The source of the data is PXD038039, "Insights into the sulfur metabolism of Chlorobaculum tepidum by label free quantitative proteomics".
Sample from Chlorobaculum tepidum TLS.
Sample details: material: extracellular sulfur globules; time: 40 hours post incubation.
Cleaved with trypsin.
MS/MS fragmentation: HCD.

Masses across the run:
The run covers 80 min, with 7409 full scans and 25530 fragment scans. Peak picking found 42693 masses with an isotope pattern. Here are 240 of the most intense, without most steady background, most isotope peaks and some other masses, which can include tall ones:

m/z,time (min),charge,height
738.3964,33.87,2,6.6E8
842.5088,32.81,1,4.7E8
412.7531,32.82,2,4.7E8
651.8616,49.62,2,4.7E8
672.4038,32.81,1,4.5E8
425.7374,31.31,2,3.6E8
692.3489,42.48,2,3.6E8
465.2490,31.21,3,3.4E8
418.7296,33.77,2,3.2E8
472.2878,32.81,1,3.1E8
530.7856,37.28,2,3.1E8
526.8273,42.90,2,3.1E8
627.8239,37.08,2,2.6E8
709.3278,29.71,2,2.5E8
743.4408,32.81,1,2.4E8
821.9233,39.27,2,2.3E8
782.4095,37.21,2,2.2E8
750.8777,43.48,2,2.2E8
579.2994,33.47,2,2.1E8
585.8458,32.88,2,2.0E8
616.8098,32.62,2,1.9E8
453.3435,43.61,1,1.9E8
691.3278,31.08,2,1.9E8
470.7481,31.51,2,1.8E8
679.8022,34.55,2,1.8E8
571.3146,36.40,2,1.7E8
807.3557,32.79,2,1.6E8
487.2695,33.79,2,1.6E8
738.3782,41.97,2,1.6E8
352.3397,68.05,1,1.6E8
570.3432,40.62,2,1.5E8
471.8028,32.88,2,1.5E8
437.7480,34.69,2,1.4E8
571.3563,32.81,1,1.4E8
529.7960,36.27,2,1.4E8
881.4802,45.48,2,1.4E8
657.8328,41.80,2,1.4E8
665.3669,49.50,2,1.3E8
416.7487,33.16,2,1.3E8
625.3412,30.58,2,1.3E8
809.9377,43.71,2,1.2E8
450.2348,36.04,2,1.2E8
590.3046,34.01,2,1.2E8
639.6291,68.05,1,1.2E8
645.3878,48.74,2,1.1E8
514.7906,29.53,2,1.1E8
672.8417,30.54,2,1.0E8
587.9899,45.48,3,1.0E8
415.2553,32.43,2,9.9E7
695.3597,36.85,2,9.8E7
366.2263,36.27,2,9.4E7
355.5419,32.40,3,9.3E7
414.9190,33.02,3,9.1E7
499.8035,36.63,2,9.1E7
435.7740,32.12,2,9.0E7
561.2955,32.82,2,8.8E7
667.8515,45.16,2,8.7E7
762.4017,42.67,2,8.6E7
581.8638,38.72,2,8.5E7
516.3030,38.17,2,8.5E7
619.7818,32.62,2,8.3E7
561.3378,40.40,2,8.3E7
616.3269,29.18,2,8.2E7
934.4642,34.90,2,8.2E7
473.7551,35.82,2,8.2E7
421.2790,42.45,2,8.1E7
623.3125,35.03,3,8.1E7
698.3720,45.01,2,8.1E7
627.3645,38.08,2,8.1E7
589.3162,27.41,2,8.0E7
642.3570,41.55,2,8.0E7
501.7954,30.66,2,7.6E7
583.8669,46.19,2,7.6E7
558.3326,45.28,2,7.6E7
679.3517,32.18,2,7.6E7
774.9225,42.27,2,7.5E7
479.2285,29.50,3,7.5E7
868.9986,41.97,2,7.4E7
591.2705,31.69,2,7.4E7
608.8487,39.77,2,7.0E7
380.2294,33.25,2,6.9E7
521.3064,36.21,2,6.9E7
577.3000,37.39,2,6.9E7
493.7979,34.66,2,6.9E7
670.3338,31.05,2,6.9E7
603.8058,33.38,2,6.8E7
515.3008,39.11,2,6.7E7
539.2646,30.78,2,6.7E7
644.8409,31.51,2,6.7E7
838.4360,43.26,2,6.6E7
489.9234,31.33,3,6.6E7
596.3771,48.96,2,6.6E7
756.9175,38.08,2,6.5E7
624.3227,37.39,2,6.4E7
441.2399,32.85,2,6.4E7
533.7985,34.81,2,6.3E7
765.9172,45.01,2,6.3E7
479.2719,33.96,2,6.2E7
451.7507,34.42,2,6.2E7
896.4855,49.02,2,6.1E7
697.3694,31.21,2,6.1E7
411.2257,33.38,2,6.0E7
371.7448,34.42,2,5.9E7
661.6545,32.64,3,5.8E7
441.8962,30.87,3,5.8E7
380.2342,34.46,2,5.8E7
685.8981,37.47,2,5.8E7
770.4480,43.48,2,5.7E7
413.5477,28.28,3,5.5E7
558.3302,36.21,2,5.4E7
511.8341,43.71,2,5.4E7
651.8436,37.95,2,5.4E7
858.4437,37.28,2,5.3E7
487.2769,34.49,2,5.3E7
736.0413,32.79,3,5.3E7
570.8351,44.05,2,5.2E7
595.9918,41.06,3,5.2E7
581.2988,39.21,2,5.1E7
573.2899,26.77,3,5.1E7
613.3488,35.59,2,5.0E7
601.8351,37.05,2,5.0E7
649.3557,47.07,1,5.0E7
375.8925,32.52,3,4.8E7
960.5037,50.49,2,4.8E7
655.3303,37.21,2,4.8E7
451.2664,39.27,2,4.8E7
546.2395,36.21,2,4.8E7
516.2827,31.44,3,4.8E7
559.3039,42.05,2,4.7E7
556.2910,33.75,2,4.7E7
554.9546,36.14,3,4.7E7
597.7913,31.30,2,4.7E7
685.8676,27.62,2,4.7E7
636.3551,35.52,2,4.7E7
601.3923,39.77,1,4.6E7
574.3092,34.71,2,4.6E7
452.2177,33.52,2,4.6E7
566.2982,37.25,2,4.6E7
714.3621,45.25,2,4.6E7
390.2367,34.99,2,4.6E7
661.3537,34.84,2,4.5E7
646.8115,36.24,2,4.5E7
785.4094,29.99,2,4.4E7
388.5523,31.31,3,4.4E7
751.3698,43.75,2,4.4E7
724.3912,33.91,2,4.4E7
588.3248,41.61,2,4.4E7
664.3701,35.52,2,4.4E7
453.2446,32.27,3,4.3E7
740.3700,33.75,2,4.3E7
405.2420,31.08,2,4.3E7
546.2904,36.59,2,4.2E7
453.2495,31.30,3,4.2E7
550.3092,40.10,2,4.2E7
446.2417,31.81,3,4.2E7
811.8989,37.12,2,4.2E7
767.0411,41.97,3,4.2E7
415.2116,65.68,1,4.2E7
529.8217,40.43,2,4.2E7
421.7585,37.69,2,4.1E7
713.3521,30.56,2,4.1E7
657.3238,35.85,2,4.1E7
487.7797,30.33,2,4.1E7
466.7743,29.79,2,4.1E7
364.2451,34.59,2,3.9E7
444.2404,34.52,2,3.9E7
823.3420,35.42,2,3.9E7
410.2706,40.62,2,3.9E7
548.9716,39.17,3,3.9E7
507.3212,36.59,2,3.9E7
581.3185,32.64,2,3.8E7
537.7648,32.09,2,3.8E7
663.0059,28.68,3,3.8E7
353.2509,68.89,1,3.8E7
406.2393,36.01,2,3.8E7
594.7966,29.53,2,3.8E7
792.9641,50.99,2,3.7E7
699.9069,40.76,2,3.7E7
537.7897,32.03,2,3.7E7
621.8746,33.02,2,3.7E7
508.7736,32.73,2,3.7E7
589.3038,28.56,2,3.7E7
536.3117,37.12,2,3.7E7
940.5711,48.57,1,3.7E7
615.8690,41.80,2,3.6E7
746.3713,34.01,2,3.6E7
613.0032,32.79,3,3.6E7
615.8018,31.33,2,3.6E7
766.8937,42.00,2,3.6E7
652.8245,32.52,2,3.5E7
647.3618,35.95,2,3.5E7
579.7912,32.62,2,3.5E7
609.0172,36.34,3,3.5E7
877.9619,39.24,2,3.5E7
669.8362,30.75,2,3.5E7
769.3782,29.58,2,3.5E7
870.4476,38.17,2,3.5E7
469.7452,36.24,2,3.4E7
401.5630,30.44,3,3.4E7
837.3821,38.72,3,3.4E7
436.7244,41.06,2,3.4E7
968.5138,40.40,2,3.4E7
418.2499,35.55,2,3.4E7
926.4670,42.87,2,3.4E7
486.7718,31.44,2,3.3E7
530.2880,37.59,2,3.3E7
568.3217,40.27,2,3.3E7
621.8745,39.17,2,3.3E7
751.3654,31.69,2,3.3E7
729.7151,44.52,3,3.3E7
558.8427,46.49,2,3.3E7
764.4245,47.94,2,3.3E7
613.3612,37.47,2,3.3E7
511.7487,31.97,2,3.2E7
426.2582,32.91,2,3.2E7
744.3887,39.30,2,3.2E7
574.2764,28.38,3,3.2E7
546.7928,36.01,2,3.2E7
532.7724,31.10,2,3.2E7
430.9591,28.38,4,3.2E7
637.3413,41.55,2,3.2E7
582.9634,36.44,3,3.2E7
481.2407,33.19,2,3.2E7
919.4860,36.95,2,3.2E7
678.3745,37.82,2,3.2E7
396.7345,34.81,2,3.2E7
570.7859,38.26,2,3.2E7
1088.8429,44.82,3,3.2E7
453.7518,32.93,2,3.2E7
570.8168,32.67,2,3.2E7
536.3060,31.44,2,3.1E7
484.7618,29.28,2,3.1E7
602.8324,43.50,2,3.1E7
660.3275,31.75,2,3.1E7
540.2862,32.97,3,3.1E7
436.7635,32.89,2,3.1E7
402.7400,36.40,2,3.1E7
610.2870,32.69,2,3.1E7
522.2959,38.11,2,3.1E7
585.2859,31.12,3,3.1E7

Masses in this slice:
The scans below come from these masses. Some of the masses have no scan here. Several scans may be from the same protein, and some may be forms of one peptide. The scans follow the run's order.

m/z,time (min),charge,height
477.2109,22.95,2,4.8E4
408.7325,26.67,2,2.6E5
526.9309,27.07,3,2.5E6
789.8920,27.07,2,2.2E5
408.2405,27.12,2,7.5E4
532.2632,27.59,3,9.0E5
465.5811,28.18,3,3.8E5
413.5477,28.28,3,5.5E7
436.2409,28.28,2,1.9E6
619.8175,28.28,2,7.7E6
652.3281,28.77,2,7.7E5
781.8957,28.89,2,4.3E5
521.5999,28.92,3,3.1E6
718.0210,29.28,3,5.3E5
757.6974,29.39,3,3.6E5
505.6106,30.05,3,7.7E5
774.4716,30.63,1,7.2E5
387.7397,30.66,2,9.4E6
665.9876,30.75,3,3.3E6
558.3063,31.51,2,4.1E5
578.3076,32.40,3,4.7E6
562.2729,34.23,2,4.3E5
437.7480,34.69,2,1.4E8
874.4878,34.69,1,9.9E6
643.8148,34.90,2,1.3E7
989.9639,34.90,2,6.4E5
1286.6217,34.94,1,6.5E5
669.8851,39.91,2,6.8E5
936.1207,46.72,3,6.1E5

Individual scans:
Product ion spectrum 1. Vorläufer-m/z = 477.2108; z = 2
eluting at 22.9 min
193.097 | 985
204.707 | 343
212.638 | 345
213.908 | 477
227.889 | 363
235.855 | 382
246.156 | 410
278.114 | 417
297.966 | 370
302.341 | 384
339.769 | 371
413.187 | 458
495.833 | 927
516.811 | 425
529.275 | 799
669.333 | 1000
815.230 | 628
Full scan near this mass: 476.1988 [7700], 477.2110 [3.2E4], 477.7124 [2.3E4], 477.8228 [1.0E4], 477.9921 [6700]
Putative peptide: GYGM[Oxidation]GPEAR (possible, 50%)
Peak identities:
193.097,a2
246.156,y2
278.114,b3
529.275,y5
669.333,y7-CH4SO

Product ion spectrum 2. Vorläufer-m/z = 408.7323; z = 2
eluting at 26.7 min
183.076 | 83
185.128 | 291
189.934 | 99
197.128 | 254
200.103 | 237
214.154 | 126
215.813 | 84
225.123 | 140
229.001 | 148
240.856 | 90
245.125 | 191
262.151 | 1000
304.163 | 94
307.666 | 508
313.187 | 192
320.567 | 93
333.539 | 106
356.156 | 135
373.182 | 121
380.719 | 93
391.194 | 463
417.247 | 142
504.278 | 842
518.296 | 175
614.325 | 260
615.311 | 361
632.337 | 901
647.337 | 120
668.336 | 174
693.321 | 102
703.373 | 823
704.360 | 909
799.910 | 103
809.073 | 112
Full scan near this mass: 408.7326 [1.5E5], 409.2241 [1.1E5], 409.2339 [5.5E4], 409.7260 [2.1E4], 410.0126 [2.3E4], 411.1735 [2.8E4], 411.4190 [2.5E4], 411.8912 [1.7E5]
Putative peptide: LAQLESR (confident, 99%)
Peak identities:
185.128,b2
200.103,internal AQ
245.125,y2-NH3
262.151,y2
307.666,y5-H2O^2
313.187,b3
373.182,y3-H2O
391.194,y3
504.278,y4
614.325,y5-H2O
615.311,y5-NH3
632.337,y5
703.373,y6
Likely interfering peptide: IGETIER, charge 2, m/z 409.22; its peaks: y2 304.163, y3 417.247, y4 518.296, y5 647.337, y6 704.360

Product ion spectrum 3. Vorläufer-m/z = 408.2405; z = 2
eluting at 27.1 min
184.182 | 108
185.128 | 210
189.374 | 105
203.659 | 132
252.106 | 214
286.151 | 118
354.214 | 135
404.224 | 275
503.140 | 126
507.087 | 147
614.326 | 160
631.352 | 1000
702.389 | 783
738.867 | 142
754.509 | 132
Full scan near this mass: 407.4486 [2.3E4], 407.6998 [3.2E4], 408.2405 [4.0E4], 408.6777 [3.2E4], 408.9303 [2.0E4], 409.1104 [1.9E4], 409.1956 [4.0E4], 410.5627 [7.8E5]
Putative peptide: IANLTQR (probable, 95%)
Peak identities:
185.128,b2
286.151,y2-NH3
404.224,y3
614.326,y5-NH3
631.352,y5
702.389,y6

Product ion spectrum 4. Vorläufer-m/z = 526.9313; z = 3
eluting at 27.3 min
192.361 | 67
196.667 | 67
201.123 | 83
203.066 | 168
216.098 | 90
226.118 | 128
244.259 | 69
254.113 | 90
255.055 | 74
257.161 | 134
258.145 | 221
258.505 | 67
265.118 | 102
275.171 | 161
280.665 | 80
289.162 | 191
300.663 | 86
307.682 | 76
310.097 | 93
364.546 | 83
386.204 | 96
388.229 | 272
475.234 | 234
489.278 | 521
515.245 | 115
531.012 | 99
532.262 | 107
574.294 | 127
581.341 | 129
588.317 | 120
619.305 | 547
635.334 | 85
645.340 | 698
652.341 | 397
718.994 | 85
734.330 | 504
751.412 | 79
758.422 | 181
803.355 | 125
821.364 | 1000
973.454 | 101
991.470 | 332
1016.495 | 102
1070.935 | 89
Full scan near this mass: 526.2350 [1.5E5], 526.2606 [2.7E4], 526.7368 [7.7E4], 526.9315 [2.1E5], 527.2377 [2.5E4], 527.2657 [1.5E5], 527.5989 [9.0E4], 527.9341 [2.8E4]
Putative peptide: M[Oxidation]KQALGLSDSQEQK (confident, 99%)
Peak identities:
201.123,internal LS
203.066,internal SD
216.098,internal SQ
257.161,y2-H2O
258.145,y2-NH3
275.171,y2
386.204,y3-H2O
475.234,b4
515.245,y4-NH3
581.341,b6-CH4SO
588.317,b5
619.305,y5
645.340,b6
734.330,y6
758.422,b7
803.355,y7-H2O
821.364,y7
973.454,y9-H2O
991.470,y9

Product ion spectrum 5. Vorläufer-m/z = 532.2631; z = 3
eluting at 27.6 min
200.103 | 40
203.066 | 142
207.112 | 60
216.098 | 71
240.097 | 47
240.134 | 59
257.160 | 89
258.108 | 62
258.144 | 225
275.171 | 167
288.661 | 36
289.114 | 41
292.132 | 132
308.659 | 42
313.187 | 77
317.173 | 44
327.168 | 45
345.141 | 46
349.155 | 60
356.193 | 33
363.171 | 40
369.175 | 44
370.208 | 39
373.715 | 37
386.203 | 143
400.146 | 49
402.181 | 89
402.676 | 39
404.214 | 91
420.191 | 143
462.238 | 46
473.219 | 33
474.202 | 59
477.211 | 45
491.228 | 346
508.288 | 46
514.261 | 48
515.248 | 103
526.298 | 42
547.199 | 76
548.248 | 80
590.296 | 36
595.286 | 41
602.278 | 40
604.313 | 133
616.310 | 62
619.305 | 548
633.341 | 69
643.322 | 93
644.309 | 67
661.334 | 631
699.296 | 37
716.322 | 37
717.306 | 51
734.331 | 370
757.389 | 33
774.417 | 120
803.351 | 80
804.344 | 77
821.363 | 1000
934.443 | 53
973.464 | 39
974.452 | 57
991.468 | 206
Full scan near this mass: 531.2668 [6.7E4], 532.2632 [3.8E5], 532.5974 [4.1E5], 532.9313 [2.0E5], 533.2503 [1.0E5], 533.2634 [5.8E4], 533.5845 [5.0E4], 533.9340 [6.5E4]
Compared with scan 4, the neutral mass is about 16.00 Da heavier. Recurring here: that scan's y2, y5, y6, y7 and y9. Shifted by that mass: scan 4's b4 to 491.228, b5 to 604.313, b6 to 661.334, b7 to 774.417.
Putative peptide: M[Dioxidation]KQALGLSDSQEQK (probable, 85%)
Peak identities:
200.103,internal QA
203.066,internal SD
216.098,internal SQ
240.097,internal QE-H2O
257.160,y2-H2O
258.108,internal QE
258.144,y2-NH3
275.171,y2
292.132,b2
313.187,internal QAL
345.141,internal SQE
370.208,internal QALG
386.203,y3-H2O
402.181,b3-H2O
402.676,y7-NH3^2
404.214,y3
420.191,b3
473.219,b4-H2O
474.202,b4-NH3
491.228,b4
514.261,y4-H2O
515.248,y4-NH3
602.278,y5-NH3
604.313,b5
619.305,y5
633.341,a6
643.322,b6-H2O
644.309,b6-NH3
661.334,b6
716.322,y6-H2O
717.306,y6-NH3
734.331,y6
757.389,b7-NH3
774.417,b7
803.351,y7-H2O
804.344,y7-NH3
821.363,y7
934.443,y8
973.464,y9-H2O
991.468,y9

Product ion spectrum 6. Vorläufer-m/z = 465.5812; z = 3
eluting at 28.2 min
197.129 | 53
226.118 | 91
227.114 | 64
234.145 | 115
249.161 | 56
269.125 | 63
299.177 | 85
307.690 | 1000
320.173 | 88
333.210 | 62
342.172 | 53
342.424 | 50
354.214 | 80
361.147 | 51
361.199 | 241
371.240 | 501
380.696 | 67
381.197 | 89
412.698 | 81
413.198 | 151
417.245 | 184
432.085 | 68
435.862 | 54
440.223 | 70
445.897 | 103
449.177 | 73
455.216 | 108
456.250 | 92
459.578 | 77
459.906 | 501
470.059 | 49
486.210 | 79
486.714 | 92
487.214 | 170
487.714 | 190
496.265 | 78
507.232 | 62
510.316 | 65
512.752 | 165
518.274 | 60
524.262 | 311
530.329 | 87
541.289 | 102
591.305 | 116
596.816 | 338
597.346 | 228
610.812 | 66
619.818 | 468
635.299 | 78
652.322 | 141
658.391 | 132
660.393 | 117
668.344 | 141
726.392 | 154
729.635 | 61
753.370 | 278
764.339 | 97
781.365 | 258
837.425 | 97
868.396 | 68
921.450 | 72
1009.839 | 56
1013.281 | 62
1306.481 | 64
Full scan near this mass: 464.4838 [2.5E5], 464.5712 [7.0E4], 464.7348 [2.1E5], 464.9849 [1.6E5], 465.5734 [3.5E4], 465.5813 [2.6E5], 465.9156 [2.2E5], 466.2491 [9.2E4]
Putative peptide: RGFYQESRPVR (confident, 99%)
Peak identities:
197.129,internal PV
299.177,y5-NH3^2
307.690,y5^2
354.214,y3-NH3
361.199,b3
371.240,y3
459.578,p-H2O^3
459.906,p-NH3^3
496.265,a4
507.232,b4-NH3
510.316,y4-NH3
512.752,b8^2
524.262,b4
591.305,y9^2
597.346,y5-NH3
610.812,b10^2
619.818,y10^2
635.299,b5-NH3
652.322,b5
726.392,y6-NH3
753.370,a6
764.339,b6-NH3
781.365,b6
868.396,b7

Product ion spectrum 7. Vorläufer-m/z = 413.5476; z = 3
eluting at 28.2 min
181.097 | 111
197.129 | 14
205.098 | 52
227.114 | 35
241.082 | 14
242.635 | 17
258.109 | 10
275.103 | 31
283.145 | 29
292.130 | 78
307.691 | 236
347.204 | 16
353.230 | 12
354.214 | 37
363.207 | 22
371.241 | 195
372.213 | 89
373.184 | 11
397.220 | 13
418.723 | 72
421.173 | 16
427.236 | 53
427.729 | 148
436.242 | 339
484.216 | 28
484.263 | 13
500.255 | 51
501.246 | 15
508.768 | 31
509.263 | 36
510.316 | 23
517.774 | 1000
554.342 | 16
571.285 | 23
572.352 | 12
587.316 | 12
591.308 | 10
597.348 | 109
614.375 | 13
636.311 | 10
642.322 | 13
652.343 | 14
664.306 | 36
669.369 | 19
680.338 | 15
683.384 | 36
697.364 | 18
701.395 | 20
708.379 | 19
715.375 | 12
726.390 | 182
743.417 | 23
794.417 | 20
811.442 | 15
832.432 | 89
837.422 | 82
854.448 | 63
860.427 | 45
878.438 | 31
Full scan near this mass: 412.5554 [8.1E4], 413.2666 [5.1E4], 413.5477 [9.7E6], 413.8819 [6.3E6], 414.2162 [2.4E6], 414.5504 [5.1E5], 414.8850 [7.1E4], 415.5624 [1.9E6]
Relative to scan 6, the neutral mass is about 156.10 Da lighter. The peaks in common include that scan's y3, y5^2 and y9^2. Moved by the same mass: that scan's b3 to 205.098 (b2 here).
Putative peptide: GFYQESRPVR (confident, 99%)
Peak identities:
197.129,internal PV
205.098,b2
258.109,internal QE
292.130,internal YQ
307.691,y5^2
353.230,y3-H2O
354.214,y3-NH3
363.207,y6-H2O^2
371.241,y3
372.213,y6^2
373.184,internal ESR
421.173,internal YQE
427.236,y7-H2O^2
427.729,y7-NH3^2
436.242,y7^2
501.246,internal QESR
508.768,y8-H2O^2
509.263,y8-NH3^2
510.316,y4-NH3
517.774,y8^2
591.308,y9^2
597.348,y5-NH3
614.375,y5
726.390,y6-NH3
743.417,y6
854.448,y7-NH3

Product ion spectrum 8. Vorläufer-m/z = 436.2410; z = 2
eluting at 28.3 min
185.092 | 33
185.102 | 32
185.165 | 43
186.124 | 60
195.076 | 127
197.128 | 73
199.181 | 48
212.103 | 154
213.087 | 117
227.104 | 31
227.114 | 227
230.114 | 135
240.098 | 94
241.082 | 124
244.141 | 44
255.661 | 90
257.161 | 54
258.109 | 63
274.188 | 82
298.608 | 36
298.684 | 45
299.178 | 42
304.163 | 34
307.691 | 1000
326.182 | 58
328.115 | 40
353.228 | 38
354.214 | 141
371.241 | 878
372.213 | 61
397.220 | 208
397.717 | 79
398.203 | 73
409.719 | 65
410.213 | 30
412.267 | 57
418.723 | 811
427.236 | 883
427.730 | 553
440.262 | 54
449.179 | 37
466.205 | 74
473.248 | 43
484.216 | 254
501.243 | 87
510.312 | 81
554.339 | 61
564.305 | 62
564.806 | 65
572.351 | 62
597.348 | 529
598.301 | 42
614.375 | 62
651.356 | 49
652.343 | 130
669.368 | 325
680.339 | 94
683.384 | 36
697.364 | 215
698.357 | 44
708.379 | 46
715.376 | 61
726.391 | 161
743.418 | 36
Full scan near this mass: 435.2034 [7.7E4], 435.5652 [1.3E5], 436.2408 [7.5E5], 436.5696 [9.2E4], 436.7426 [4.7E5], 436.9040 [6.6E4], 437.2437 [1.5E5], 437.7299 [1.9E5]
Against scan 7, this peptide measures about 367.15 Da lighter. The two peak together, so the shorter may have broken off the longer in the ion source. Shared peaks include scan 7's y3, y5, y5^2, y6 and y6^2.
Putative peptide: QESRPVR (probable, 95%)
Peak identities:
197.128,internal PV
230.114,a2
240.098,b2-H2O
241.082,b2-NH3
244.141,internal SR
255.661,y4-NH3^2
257.161,y2-NH3
258.109,b2
274.188,y2
298.684,y5-H2O^2
299.178,y5-NH3^2
307.691,y5^2
328.115,b3-NH3
353.228,y3-H2O
354.214,y3-NH3
371.241,y3
372.213,y6^2
427.236,p-H2O^2
427.730,p-NH3^2
440.262,internal SRPV
473.248,a4
484.216,b4-NH3
501.243,b4
510.312,y4-NH3
597.348,y5-NH3
598.301,b5
614.375,y5
669.368,a6
680.339,b6-NH3
697.364,b6
726.391,y6-NH3
743.418,y6

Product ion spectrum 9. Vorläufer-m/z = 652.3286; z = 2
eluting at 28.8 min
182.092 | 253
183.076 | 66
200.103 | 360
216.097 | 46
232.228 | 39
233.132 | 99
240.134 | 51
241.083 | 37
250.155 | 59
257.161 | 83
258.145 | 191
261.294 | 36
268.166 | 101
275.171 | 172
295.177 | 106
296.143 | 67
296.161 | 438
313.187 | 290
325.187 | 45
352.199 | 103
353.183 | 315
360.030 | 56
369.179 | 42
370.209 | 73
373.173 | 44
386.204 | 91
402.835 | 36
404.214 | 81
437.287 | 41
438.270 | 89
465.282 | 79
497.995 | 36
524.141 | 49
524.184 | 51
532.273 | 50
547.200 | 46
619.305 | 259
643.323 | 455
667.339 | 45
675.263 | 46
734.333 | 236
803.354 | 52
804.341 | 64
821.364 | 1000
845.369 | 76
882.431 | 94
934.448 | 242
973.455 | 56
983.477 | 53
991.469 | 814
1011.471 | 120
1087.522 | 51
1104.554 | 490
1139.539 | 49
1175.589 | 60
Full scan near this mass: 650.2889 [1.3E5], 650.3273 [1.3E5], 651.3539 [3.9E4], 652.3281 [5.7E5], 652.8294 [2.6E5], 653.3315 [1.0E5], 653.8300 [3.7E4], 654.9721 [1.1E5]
Against scan 4, this peptide measures about 275.13 Da lighter. Shared peaks include scan 4's y2, y5, y6, y7 and y9. Moved by the same mass: scan 4's b4 to 200.103 (b2 here), b5 to 313.187 (b3 here), b6 to 370.209 (b4 here).
Putative peptide: QALGLSDSQEQK (confident, 99%)
Peak identities:
182.092,b2-H2O
183.076,b2-NH3
200.103,b2
216.097,internal SQ
257.161,y2-H2O
258.145,y2-NH3
275.171,y2
295.177,b3-H2O
296.161,b3-NH3
313.187,b3
352.199,b4-H2O
353.183,b4-NH3
370.209,b4
373.173,internal GLSD
386.204,y3-H2O
404.214,y3
465.282,b5-H2O
532.273,y4
619.305,y5
643.323,p-H2O^2
667.339,b7-H2O
734.333,y6
803.354,y7-H2O
804.341,y7-NH3
821.364,y7
882.431,b9-H2O
934.448,y8
973.455,y9-H2O
991.469,y9
1011.471,b10-H2O
1087.522,y10-NH3
1104.554,y10
1139.539,b11-H2O
1175.589,y11

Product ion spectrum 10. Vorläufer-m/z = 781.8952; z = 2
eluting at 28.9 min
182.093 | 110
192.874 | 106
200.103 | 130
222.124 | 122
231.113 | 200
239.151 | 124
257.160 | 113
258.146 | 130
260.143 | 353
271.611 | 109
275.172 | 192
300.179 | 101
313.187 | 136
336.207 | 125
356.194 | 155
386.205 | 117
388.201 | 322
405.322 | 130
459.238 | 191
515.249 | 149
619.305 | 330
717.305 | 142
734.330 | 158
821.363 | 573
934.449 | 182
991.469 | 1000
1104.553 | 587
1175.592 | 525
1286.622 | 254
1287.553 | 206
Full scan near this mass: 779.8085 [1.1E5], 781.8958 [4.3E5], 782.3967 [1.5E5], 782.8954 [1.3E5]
Compared with scan 4, this peptide measures about 16.00 Da lighter. Recurring here: that scan's y2, y5, y6, y7 and y9. Moved by the same mass: that scan's b4 to 459.238.
Putative peptide: MKQALGLSDSQEQK (confident, 99%)
Peak identities:
200.103,internal QA
257.160,y2-H2O
258.146,y2-NH3
260.143,b2
275.172,y2
313.187,internal QAL
386.205,y3-H2O
388.201,b3
459.238,b4
515.249,y4-NH3
619.305,y5
717.305,y6-NH3
734.330,y6
821.363,y7
934.449,y8
991.469,y9
1104.553,y10
1175.592,y11
1286.622,y12-NH3

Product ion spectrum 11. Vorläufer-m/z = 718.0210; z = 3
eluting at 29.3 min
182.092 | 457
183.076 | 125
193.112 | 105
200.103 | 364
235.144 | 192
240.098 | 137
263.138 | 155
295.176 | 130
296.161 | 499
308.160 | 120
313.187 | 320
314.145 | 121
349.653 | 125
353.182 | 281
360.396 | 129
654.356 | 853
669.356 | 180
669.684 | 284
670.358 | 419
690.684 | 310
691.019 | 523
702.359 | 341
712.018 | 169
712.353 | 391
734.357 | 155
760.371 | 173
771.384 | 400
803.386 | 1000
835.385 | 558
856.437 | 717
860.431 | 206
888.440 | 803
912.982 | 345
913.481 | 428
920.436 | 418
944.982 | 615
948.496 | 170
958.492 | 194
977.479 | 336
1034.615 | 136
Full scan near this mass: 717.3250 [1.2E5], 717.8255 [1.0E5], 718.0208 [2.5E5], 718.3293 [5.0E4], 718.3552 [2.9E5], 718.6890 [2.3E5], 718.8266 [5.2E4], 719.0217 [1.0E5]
Putative peptide: QALGLSDSQEQKM[Oxidation]M[Oxidation]ELRR (possible, 60%)
Peak identities:
182.092,b2-H2O
183.076,b2-NH3
200.103,b2
295.176,b3-H2O
296.161,b3-NH3
313.187,b3
353.182,b4-NH3
702.359,y11-CH4SO^2
712.018,p-H2O^3
712.353,p-H2O^3 iso1
734.357,y11^2
803.386,y13-CH4SO^2
835.385,y13^2
888.440,y15-CH4SO^2
920.436,y15^2

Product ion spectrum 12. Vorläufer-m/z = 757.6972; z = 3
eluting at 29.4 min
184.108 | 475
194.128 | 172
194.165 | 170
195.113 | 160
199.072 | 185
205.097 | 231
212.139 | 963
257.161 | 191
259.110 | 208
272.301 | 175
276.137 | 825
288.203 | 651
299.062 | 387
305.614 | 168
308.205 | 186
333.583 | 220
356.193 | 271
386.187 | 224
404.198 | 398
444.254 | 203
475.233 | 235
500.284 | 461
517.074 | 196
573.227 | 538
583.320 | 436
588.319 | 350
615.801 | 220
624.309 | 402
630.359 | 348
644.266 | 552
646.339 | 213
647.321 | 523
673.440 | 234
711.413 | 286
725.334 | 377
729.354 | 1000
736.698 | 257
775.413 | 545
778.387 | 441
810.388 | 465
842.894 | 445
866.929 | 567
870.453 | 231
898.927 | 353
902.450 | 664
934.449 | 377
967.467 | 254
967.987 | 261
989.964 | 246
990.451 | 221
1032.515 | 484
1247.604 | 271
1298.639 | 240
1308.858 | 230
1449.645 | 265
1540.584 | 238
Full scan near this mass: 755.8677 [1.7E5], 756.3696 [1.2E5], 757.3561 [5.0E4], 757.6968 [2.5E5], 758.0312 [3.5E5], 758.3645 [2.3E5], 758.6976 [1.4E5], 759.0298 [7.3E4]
Putative peptide: M[Oxidation]KQALGLSDSQEQKM[Dioxidation]MELR (unlikely, 25%); else M[Oxidation]KQALGLSDSQEQKMM[Dioxidation]ELR (unlikely, 15%)
Positional isomers that this scan does not fully resolve.
Peak identities (best match):
212.139,b2-CH4SO
259.110,b2-NH3
276.137,b2
288.203,y2
386.187,b3-H2O
404.198,b3
475.233,b4
588.319,b5
898.927,y15^2
934.449,y16^2
967.467,y7
989.964,y17-NH3^2

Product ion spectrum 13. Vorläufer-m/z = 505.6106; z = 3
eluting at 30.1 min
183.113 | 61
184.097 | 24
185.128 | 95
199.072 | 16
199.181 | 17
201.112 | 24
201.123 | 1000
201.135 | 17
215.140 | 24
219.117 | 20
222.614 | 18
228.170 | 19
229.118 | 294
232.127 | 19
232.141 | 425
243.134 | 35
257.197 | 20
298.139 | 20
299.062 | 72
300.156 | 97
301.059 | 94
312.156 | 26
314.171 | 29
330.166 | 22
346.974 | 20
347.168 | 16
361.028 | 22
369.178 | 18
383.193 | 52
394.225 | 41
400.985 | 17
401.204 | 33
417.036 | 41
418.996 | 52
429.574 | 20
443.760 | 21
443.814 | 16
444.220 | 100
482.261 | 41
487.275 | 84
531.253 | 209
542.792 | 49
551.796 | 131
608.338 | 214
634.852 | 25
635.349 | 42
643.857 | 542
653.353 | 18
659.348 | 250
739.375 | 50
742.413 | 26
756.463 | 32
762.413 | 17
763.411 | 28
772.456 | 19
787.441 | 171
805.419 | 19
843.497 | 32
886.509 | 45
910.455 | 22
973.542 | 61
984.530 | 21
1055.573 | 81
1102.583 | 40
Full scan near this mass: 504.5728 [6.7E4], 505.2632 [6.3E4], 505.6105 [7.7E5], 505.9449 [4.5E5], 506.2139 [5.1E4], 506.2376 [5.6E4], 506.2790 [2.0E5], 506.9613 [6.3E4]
Putative peptide: DLALESVKKSPDGR (confident, 99%)
Peak identities:
185.128,internal LA
201.123,a2
215.140,internal LE-CO
222.614,y4^2
228.170,internal VK
229.118,b2
232.141,y2
243.134,internal LE
257.197,internal KK
300.156,b3
312.156,internal LES-H2O
314.171,internal ALE
330.166,internal LES
347.168,y3
394.225,y7^2
401.204,internal ALES
429.574,y12^3
443.760,y8^2
444.220,y4
487.275,y9^2
531.253,y5
542.792,y10-H2O^2
551.796,y10^2
608.338,y11^2
634.852,y12-H2O^2
635.349,y12-NH3^2
643.857,y12^2
659.348,y6
787.441,y7
886.509,y8
973.542,y9
1102.583,y10

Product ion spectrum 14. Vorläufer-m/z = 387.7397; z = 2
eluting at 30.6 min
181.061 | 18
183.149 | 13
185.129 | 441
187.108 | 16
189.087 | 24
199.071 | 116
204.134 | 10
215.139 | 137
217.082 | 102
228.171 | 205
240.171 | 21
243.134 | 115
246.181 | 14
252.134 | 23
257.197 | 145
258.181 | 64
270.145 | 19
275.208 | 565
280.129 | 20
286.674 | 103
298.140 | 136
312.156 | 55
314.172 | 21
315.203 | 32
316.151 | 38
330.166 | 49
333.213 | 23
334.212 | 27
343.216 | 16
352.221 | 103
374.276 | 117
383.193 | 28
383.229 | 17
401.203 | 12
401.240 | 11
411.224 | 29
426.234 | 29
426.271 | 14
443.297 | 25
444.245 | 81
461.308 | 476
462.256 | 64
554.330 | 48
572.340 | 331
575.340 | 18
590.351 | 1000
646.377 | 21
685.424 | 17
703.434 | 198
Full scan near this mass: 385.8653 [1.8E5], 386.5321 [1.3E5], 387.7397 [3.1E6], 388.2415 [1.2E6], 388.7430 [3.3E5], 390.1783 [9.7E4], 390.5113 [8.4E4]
Putative peptide: ALESVKK (confident, 99%)
Peak identities:
185.129,b2
187.108,internal SV
189.087,internal ES-CO
199.071,internal ES-H2O
215.139,internal LE-CO
217.082,internal ES
228.171,internal VK
243.134,internal LE
257.197,y2-H2O
258.181,y2-NH3
275.208,y2
286.674,y5-H2O^2
298.140,internal ESV-H2O
312.156,internal LES-H2O
314.172,b3
315.203,internal SVK
316.151,internal ESV
330.166,internal LES
343.216,y6-H2O^2
352.221,y6^2
374.276,y3
383.193,b4-H2O
401.203,b4
443.297,y4-H2O
444.245,internal ESVK
461.308,y4
572.340,y5-H2O
590.351,y5
685.424,y6-H2O
703.434,y6

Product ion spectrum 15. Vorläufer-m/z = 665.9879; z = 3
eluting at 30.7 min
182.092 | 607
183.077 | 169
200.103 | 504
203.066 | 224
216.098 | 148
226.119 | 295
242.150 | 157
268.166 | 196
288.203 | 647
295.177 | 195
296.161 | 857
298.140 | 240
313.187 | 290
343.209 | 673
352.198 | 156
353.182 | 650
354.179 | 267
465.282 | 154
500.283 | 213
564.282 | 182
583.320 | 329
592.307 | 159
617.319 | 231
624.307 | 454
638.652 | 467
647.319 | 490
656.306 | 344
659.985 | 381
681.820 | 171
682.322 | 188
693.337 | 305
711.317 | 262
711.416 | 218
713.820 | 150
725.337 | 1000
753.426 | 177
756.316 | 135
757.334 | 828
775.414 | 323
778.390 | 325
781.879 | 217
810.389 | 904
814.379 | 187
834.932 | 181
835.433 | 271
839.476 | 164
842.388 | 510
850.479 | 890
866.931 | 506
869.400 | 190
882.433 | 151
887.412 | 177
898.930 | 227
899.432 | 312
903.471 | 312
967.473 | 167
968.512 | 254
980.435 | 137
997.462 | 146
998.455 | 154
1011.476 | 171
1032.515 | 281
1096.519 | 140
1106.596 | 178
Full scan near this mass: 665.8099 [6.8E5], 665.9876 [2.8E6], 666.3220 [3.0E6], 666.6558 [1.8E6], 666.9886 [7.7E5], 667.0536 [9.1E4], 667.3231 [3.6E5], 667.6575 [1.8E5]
Relative to scan 9, this peptide measures about 692.30 Da heavier. Recurring here: that scan's b2 and b3. Moved by the same mass: that scan's y2 to 967.473 (y7 here), y3 to 1096.519 (y8 here).
Putative peptide: QALGLSDSQEQKM[Oxidation]M[Oxidation]ELR (confident, 99%)
Peak identities:
182.092,b2-H2O
183.077,b2-NH3
200.103,b2
242.150,internal ALG
288.203,y2
295.177,b3-H2O
296.161,b3-NH3
313.187,b3
352.198,b4-H2O
353.182,b4-NH3
465.282,b5-H2O
500.283,y4-CH4SO
564.282,y4
624.307,y10-CH4SO^2
647.319,y5-CH4SO
656.306,y10^2
659.985,p-H2O^3
681.820,y11-CH4SO^2
682.322,y11-CH4SO^2 iso1
711.317,y5
713.820,y11^2
725.337,y12-CH4SO^2
757.334,y12^2
775.414,y6-CH4SO
810.389,y14-CH4SO^2
842.388,y14^2
866.931,y15-CH4SO^2
882.433,b9-H2O
898.930,y15^2
899.432,y15^2 iso1
903.471,y7-CH4SO
967.473,y7
1011.476,b10-H2O
1032.515,y8-CH4SO
1096.519,y8

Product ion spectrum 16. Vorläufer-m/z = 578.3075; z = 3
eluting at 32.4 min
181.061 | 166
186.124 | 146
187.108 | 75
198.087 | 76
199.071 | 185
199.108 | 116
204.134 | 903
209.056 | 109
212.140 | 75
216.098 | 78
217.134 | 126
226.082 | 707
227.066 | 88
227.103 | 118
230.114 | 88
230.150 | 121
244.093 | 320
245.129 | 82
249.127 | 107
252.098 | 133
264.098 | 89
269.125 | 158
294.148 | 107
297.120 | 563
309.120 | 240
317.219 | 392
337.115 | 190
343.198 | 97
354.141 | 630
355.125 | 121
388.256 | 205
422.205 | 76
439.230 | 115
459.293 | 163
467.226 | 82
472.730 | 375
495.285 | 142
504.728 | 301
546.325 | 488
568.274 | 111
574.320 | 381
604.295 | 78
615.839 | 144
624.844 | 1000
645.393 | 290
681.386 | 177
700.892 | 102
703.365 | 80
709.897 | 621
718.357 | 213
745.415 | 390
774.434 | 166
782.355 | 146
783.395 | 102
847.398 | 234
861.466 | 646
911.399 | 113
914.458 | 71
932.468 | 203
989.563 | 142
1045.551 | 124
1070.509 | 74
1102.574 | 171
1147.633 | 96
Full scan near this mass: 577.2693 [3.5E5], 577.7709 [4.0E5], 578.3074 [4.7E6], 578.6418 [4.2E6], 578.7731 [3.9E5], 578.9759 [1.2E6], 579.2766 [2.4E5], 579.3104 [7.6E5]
Putative peptide: ENAGLTGTKSEVSAAIGK (confident, 99%)
Peak identities:
186.124,y2-H2O
187.108,y2-NH3
204.134,y2
216.098,a2
226.082,b2-H2O
227.066,b2-NH3
230.114,internal SAA
230.150,y5^2
244.093,b2
297.120,b3-H2O
317.219,y3
343.198,internal AGLT
354.141,b4-H2O
355.125,b4-NH3
388.256,y4
459.293,y5
467.226,b5-H2O
495.285,y10^2
546.325,y6
568.274,b6-H2O
574.320,y12^2
615.839,y13-H2O^2
624.844,y13^2
645.393,y7
681.386,y14^2
700.892,y15-H2O^2
709.897,y15^2
745.415,y16^2
774.434,y8
861.466,y9
989.563,y10
1070.509,b11-H2O
1147.633,y12

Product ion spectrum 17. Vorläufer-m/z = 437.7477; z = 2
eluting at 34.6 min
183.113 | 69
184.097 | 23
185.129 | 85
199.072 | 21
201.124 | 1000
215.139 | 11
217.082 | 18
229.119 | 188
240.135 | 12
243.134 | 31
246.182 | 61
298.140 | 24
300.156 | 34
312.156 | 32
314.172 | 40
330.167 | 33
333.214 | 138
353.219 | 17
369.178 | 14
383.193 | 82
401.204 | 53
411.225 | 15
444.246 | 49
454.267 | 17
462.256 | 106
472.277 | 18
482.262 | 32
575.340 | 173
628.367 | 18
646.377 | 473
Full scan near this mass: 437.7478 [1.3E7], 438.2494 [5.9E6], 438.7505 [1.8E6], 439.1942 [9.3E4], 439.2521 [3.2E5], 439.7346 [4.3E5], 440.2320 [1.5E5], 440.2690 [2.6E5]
Compared with scan 13, this peptide measures about 640.33 Da lighter. The peaks in common include scan 13's b2 and b3. Shifted by that mass: scan 13's y8 to 246.182 (y2 here), y9 to 333.214 (y3 here), y10 to 462.256 (y4 here).
Putative peptide: DLALESVK (confident, 99%)
Peak identities:
185.129,internal LA
199.072,internal ES-H2O
201.124,a2
215.139,internal LE-CO
217.082,internal ES
229.119,b2
243.134,internal LE
246.182,y2
300.156,b3
312.156,internal LES-H2O
314.172,internal ALE
330.167,internal LES
333.214,y3
401.204,internal ALES
444.246,y4-H2O
462.256,y4
575.340,y5
628.367,y6-H2O
646.377,y6

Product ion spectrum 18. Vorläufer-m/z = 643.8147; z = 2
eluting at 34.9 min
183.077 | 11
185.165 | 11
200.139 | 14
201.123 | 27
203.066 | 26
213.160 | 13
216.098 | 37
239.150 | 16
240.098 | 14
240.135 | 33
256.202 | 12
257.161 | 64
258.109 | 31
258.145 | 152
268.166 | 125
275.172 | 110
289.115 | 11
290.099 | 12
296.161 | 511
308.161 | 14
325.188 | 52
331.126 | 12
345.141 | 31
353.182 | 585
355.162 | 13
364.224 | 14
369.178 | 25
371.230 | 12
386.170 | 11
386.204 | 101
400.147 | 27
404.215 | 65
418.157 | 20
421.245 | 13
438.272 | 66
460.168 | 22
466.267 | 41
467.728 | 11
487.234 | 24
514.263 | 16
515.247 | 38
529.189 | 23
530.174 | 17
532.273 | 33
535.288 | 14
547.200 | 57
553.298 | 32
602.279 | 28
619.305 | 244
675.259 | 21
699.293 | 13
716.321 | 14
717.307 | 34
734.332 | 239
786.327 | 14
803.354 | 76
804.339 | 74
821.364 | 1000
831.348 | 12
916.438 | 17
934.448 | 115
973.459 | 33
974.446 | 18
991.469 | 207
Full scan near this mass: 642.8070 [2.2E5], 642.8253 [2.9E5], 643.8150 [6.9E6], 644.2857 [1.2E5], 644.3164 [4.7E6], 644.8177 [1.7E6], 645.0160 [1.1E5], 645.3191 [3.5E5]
Relative to scan 9, the neutral mass is about 17.03 Da lighter. Recurring here: scan 9's y2, y3, y4, y5, y6, y7, y8 and y9. Moved by the same mass: scan 9's b2 to 183.077, b3 to 296.161, b4 to 353.182.
Putative peptide: [Gln->pyro-Glu]-QALGLSDSQEQK (confident, 99%)
Peak identities:
183.077,b2
201.123,internal LS
203.066,internal SD
216.098,internal SQ
240.098,internal QE-H2O
257.161,y2-H2O
258.109,internal QE
258.145,y2-NH3
268.166,a3
275.172,y2
290.099,internal SDS
296.161,b3
325.188,a4
331.126,internal DSQ
345.141,internal SQE
353.182,b4
371.230,internal LGLS
386.170,internal QEQ
386.204,y3-H2O
404.215,y3
418.157,internal SDSQ
438.272,a5
460.168,internal DSQE
466.267,b5
467.728,y8^2
487.234,y9-H2O^2
514.263,y4-H2O
515.247,y4-NH3
532.273,y4
535.288,b6-H2O
553.298,b6
602.279,y5-NH3
619.305,y5
716.321,y6-H2O
717.307,y6-NH3
734.332,y6
803.354,y7-H2O
804.339,y7-NH3
821.364,y7
916.438,y8-H2O
934.448,y8
973.459,y9-H2O
974.446,y9-NH3
991.469,y9

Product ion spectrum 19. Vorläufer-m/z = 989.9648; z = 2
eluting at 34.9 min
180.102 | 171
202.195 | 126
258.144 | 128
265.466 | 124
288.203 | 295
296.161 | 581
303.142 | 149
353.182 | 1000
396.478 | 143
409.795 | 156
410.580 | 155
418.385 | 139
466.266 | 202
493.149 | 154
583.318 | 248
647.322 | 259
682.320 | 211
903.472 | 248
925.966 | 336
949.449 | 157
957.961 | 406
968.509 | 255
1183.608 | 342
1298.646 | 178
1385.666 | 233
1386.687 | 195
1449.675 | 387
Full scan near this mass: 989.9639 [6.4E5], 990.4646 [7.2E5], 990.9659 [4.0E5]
Against scan 18, this peptide measures about 692.30 Da heavier. Recurring here: that scan's b3, b4 and b5.
Putative peptide: [Gln->pyro-Glu]-QALGLSDSQEQKM[Oxidation]M[Oxidation]ELR (probable, 90%)
Peak identities:
258.144,internal GLS
288.203,y2
296.161,b3
353.182,b4
466.266,b5
647.322,y5-CH4SO
903.472,y7-CH4SO
949.449,y7-H2O
957.961,p-CH4SO^2

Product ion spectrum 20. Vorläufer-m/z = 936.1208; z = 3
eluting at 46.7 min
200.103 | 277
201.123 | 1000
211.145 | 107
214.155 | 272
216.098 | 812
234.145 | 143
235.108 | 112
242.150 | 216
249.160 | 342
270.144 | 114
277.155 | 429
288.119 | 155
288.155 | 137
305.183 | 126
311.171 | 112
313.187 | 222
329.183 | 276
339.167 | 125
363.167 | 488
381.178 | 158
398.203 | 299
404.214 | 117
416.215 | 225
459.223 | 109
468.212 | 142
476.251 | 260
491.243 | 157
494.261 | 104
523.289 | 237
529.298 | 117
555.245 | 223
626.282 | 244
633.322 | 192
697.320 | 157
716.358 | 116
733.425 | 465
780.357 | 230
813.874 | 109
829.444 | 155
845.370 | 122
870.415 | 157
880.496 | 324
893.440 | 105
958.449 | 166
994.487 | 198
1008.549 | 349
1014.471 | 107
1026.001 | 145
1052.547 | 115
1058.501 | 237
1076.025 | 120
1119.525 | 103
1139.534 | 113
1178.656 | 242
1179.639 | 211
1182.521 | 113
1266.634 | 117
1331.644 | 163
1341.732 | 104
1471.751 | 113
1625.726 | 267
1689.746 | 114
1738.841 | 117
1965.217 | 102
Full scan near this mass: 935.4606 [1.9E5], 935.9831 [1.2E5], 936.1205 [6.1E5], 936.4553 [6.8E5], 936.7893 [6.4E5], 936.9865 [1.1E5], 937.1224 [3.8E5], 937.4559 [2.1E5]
Putative peptide: SLSQIYAQLIDDESGKTLM[Oxidation]AASSM[Oxidation]SK (confident, 99%)
Peak identities:
201.123,b2
234.145,y2
270.144,b3-H2O
288.155,b3
311.171,internal LSQ-H2O
313.187,internal AQL
329.183,internal LSQ
363.167,y3-H2O
381.178,y3
398.203,b4-H2O
404.214,y4-CH4SO
416.215,b4
468.212,y4
476.251,internal QIYA
491.243,y5-CH4SO
529.298,b5
555.245,y5
626.282,y6
633.322,y7-CH4SO
697.320,y7
780.357,y8-CH4SO
845.370,y16^2
893.440,y9-CH4SO
958.449,y18^2
994.487,y10-CH4SO
1139.534,y21^2
1266.634,y13-CH4SO
1625.726,y16-CH4SO
1689.746,y16

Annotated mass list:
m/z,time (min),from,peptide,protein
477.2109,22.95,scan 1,GYGM[Oxidation]GPEAR (only a guess),"Periplasmic heavy metal sensor (Q8KCV1), if the peptide is right"
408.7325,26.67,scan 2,LAQLESR,Periplasmic heavy metal sensor (Q8KCV1)
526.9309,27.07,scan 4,M[Oxidation]KQALGLSDSQEQK,Periplasmic heavy metal sensor (Q8KCV1)
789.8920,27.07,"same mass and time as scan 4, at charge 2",M[Oxidation]KQALGLSDSQEQK,Periplasmic heavy metal sensor (Q8KCV1)
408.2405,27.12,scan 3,IANLTQR,Periplasmic heavy metal sensor (Q8KCV1)
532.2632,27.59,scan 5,M[Dioxidation]KQALGLSDSQEQK,Periplasmic heavy metal sensor (Q8KCV1)
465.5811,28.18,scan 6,RGFYQESRPVR,Periplasmic heavy metal sensor (Q8KCV1)
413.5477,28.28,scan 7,GFYQESRPVR,Periplasmic heavy metal sensor (Q8KCV1)
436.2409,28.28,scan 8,QESRPVR,Periplasmic heavy metal sensor (Q8KCV1)
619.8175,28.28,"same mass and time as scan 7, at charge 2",GFYQESRPVR,Periplasmic heavy metal sensor (Q8KCV1)
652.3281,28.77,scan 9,QALGLSDSQEQK,Periplasmic heavy metal sensor (Q8KCV1)
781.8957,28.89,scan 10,MKQALGLSDSQEQK,Periplasmic heavy metal sensor (Q8KCV1)
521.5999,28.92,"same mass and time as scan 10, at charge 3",MKQALGLSDSQEQK,Periplasmic heavy metal sensor (Q8KCV1)
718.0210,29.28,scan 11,QALGLSDSQEQKM[Oxidation]M[Oxidation]ELRR (uncertain),"Periplasmic heavy metal sensor (Q8KCV1), if the peptide is right"
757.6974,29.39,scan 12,M[Oxidation]KQALGLSDSQEQKM[Dioxidation]MELR (only a guess),"Periplasmic heavy metal sensor (Q8KCV1), if the peptide is right"
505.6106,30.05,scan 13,DLALESVKKSPDGR,Periplasmic heavy metal sensor (Q8KCV1)
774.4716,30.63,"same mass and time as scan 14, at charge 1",ALESVKK,Periplasmic heavy metal sensor (Q8KCV1)
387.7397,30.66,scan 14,ALESVKK,Periplasmic heavy metal sensor (Q8KCV1)
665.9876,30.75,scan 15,QALGLSDSQEQKM[Oxidation]M[Oxidation]ELR,Periplasmic heavy metal sensor (Q8KCV1)
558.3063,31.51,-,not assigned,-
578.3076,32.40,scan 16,ENAGLTGTKSEVSAAIGK,rplR
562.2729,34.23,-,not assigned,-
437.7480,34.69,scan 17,DLALESVK,Periplasmic heavy metal sensor (Q8KCV1)
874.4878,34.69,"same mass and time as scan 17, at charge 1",DLALESVK,Periplasmic heavy metal sensor (Q8KCV1)
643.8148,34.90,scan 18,[Gln->pyro-Glu]-QALGLSDSQEQK,Periplasmic heavy metal sensor (Q8KCV1)
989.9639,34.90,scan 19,[Gln->pyro-Glu]-QALGLSDSQEQKM[Oxidation]M[Oxidation]ELR,Periplasmic heavy metal sensor (Q8KCV1)
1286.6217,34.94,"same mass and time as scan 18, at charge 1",[Gln->pyro-Glu]-QALGLSDSQEQK,Periplasmic heavy metal sensor (Q8KCV1)
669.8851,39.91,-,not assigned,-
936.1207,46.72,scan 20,SLSQIYAQLIDDESGKTLM[Oxidation]AASSM[Oxidation]SK,rplR

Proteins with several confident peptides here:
- Scans 2, 3, 4, 5, 6, 7, 8, 9, 10, 13, 14, 15, 17, 18 and 19: 11 peptides of Periplasmic heavy metal sensor (CT1309, Q8KCV1). These scans cover residues 66-95, 104-117, 119-125 and 133-139 of its 171 residues. Scans 1, 11 and 12 may belong here too.
- Scans 16 and 20: 2 peptides of Large ribosomal subunit protein uL18 (rplR, Q8KAI7). These scans cover residues 35-78 of its 119 residues.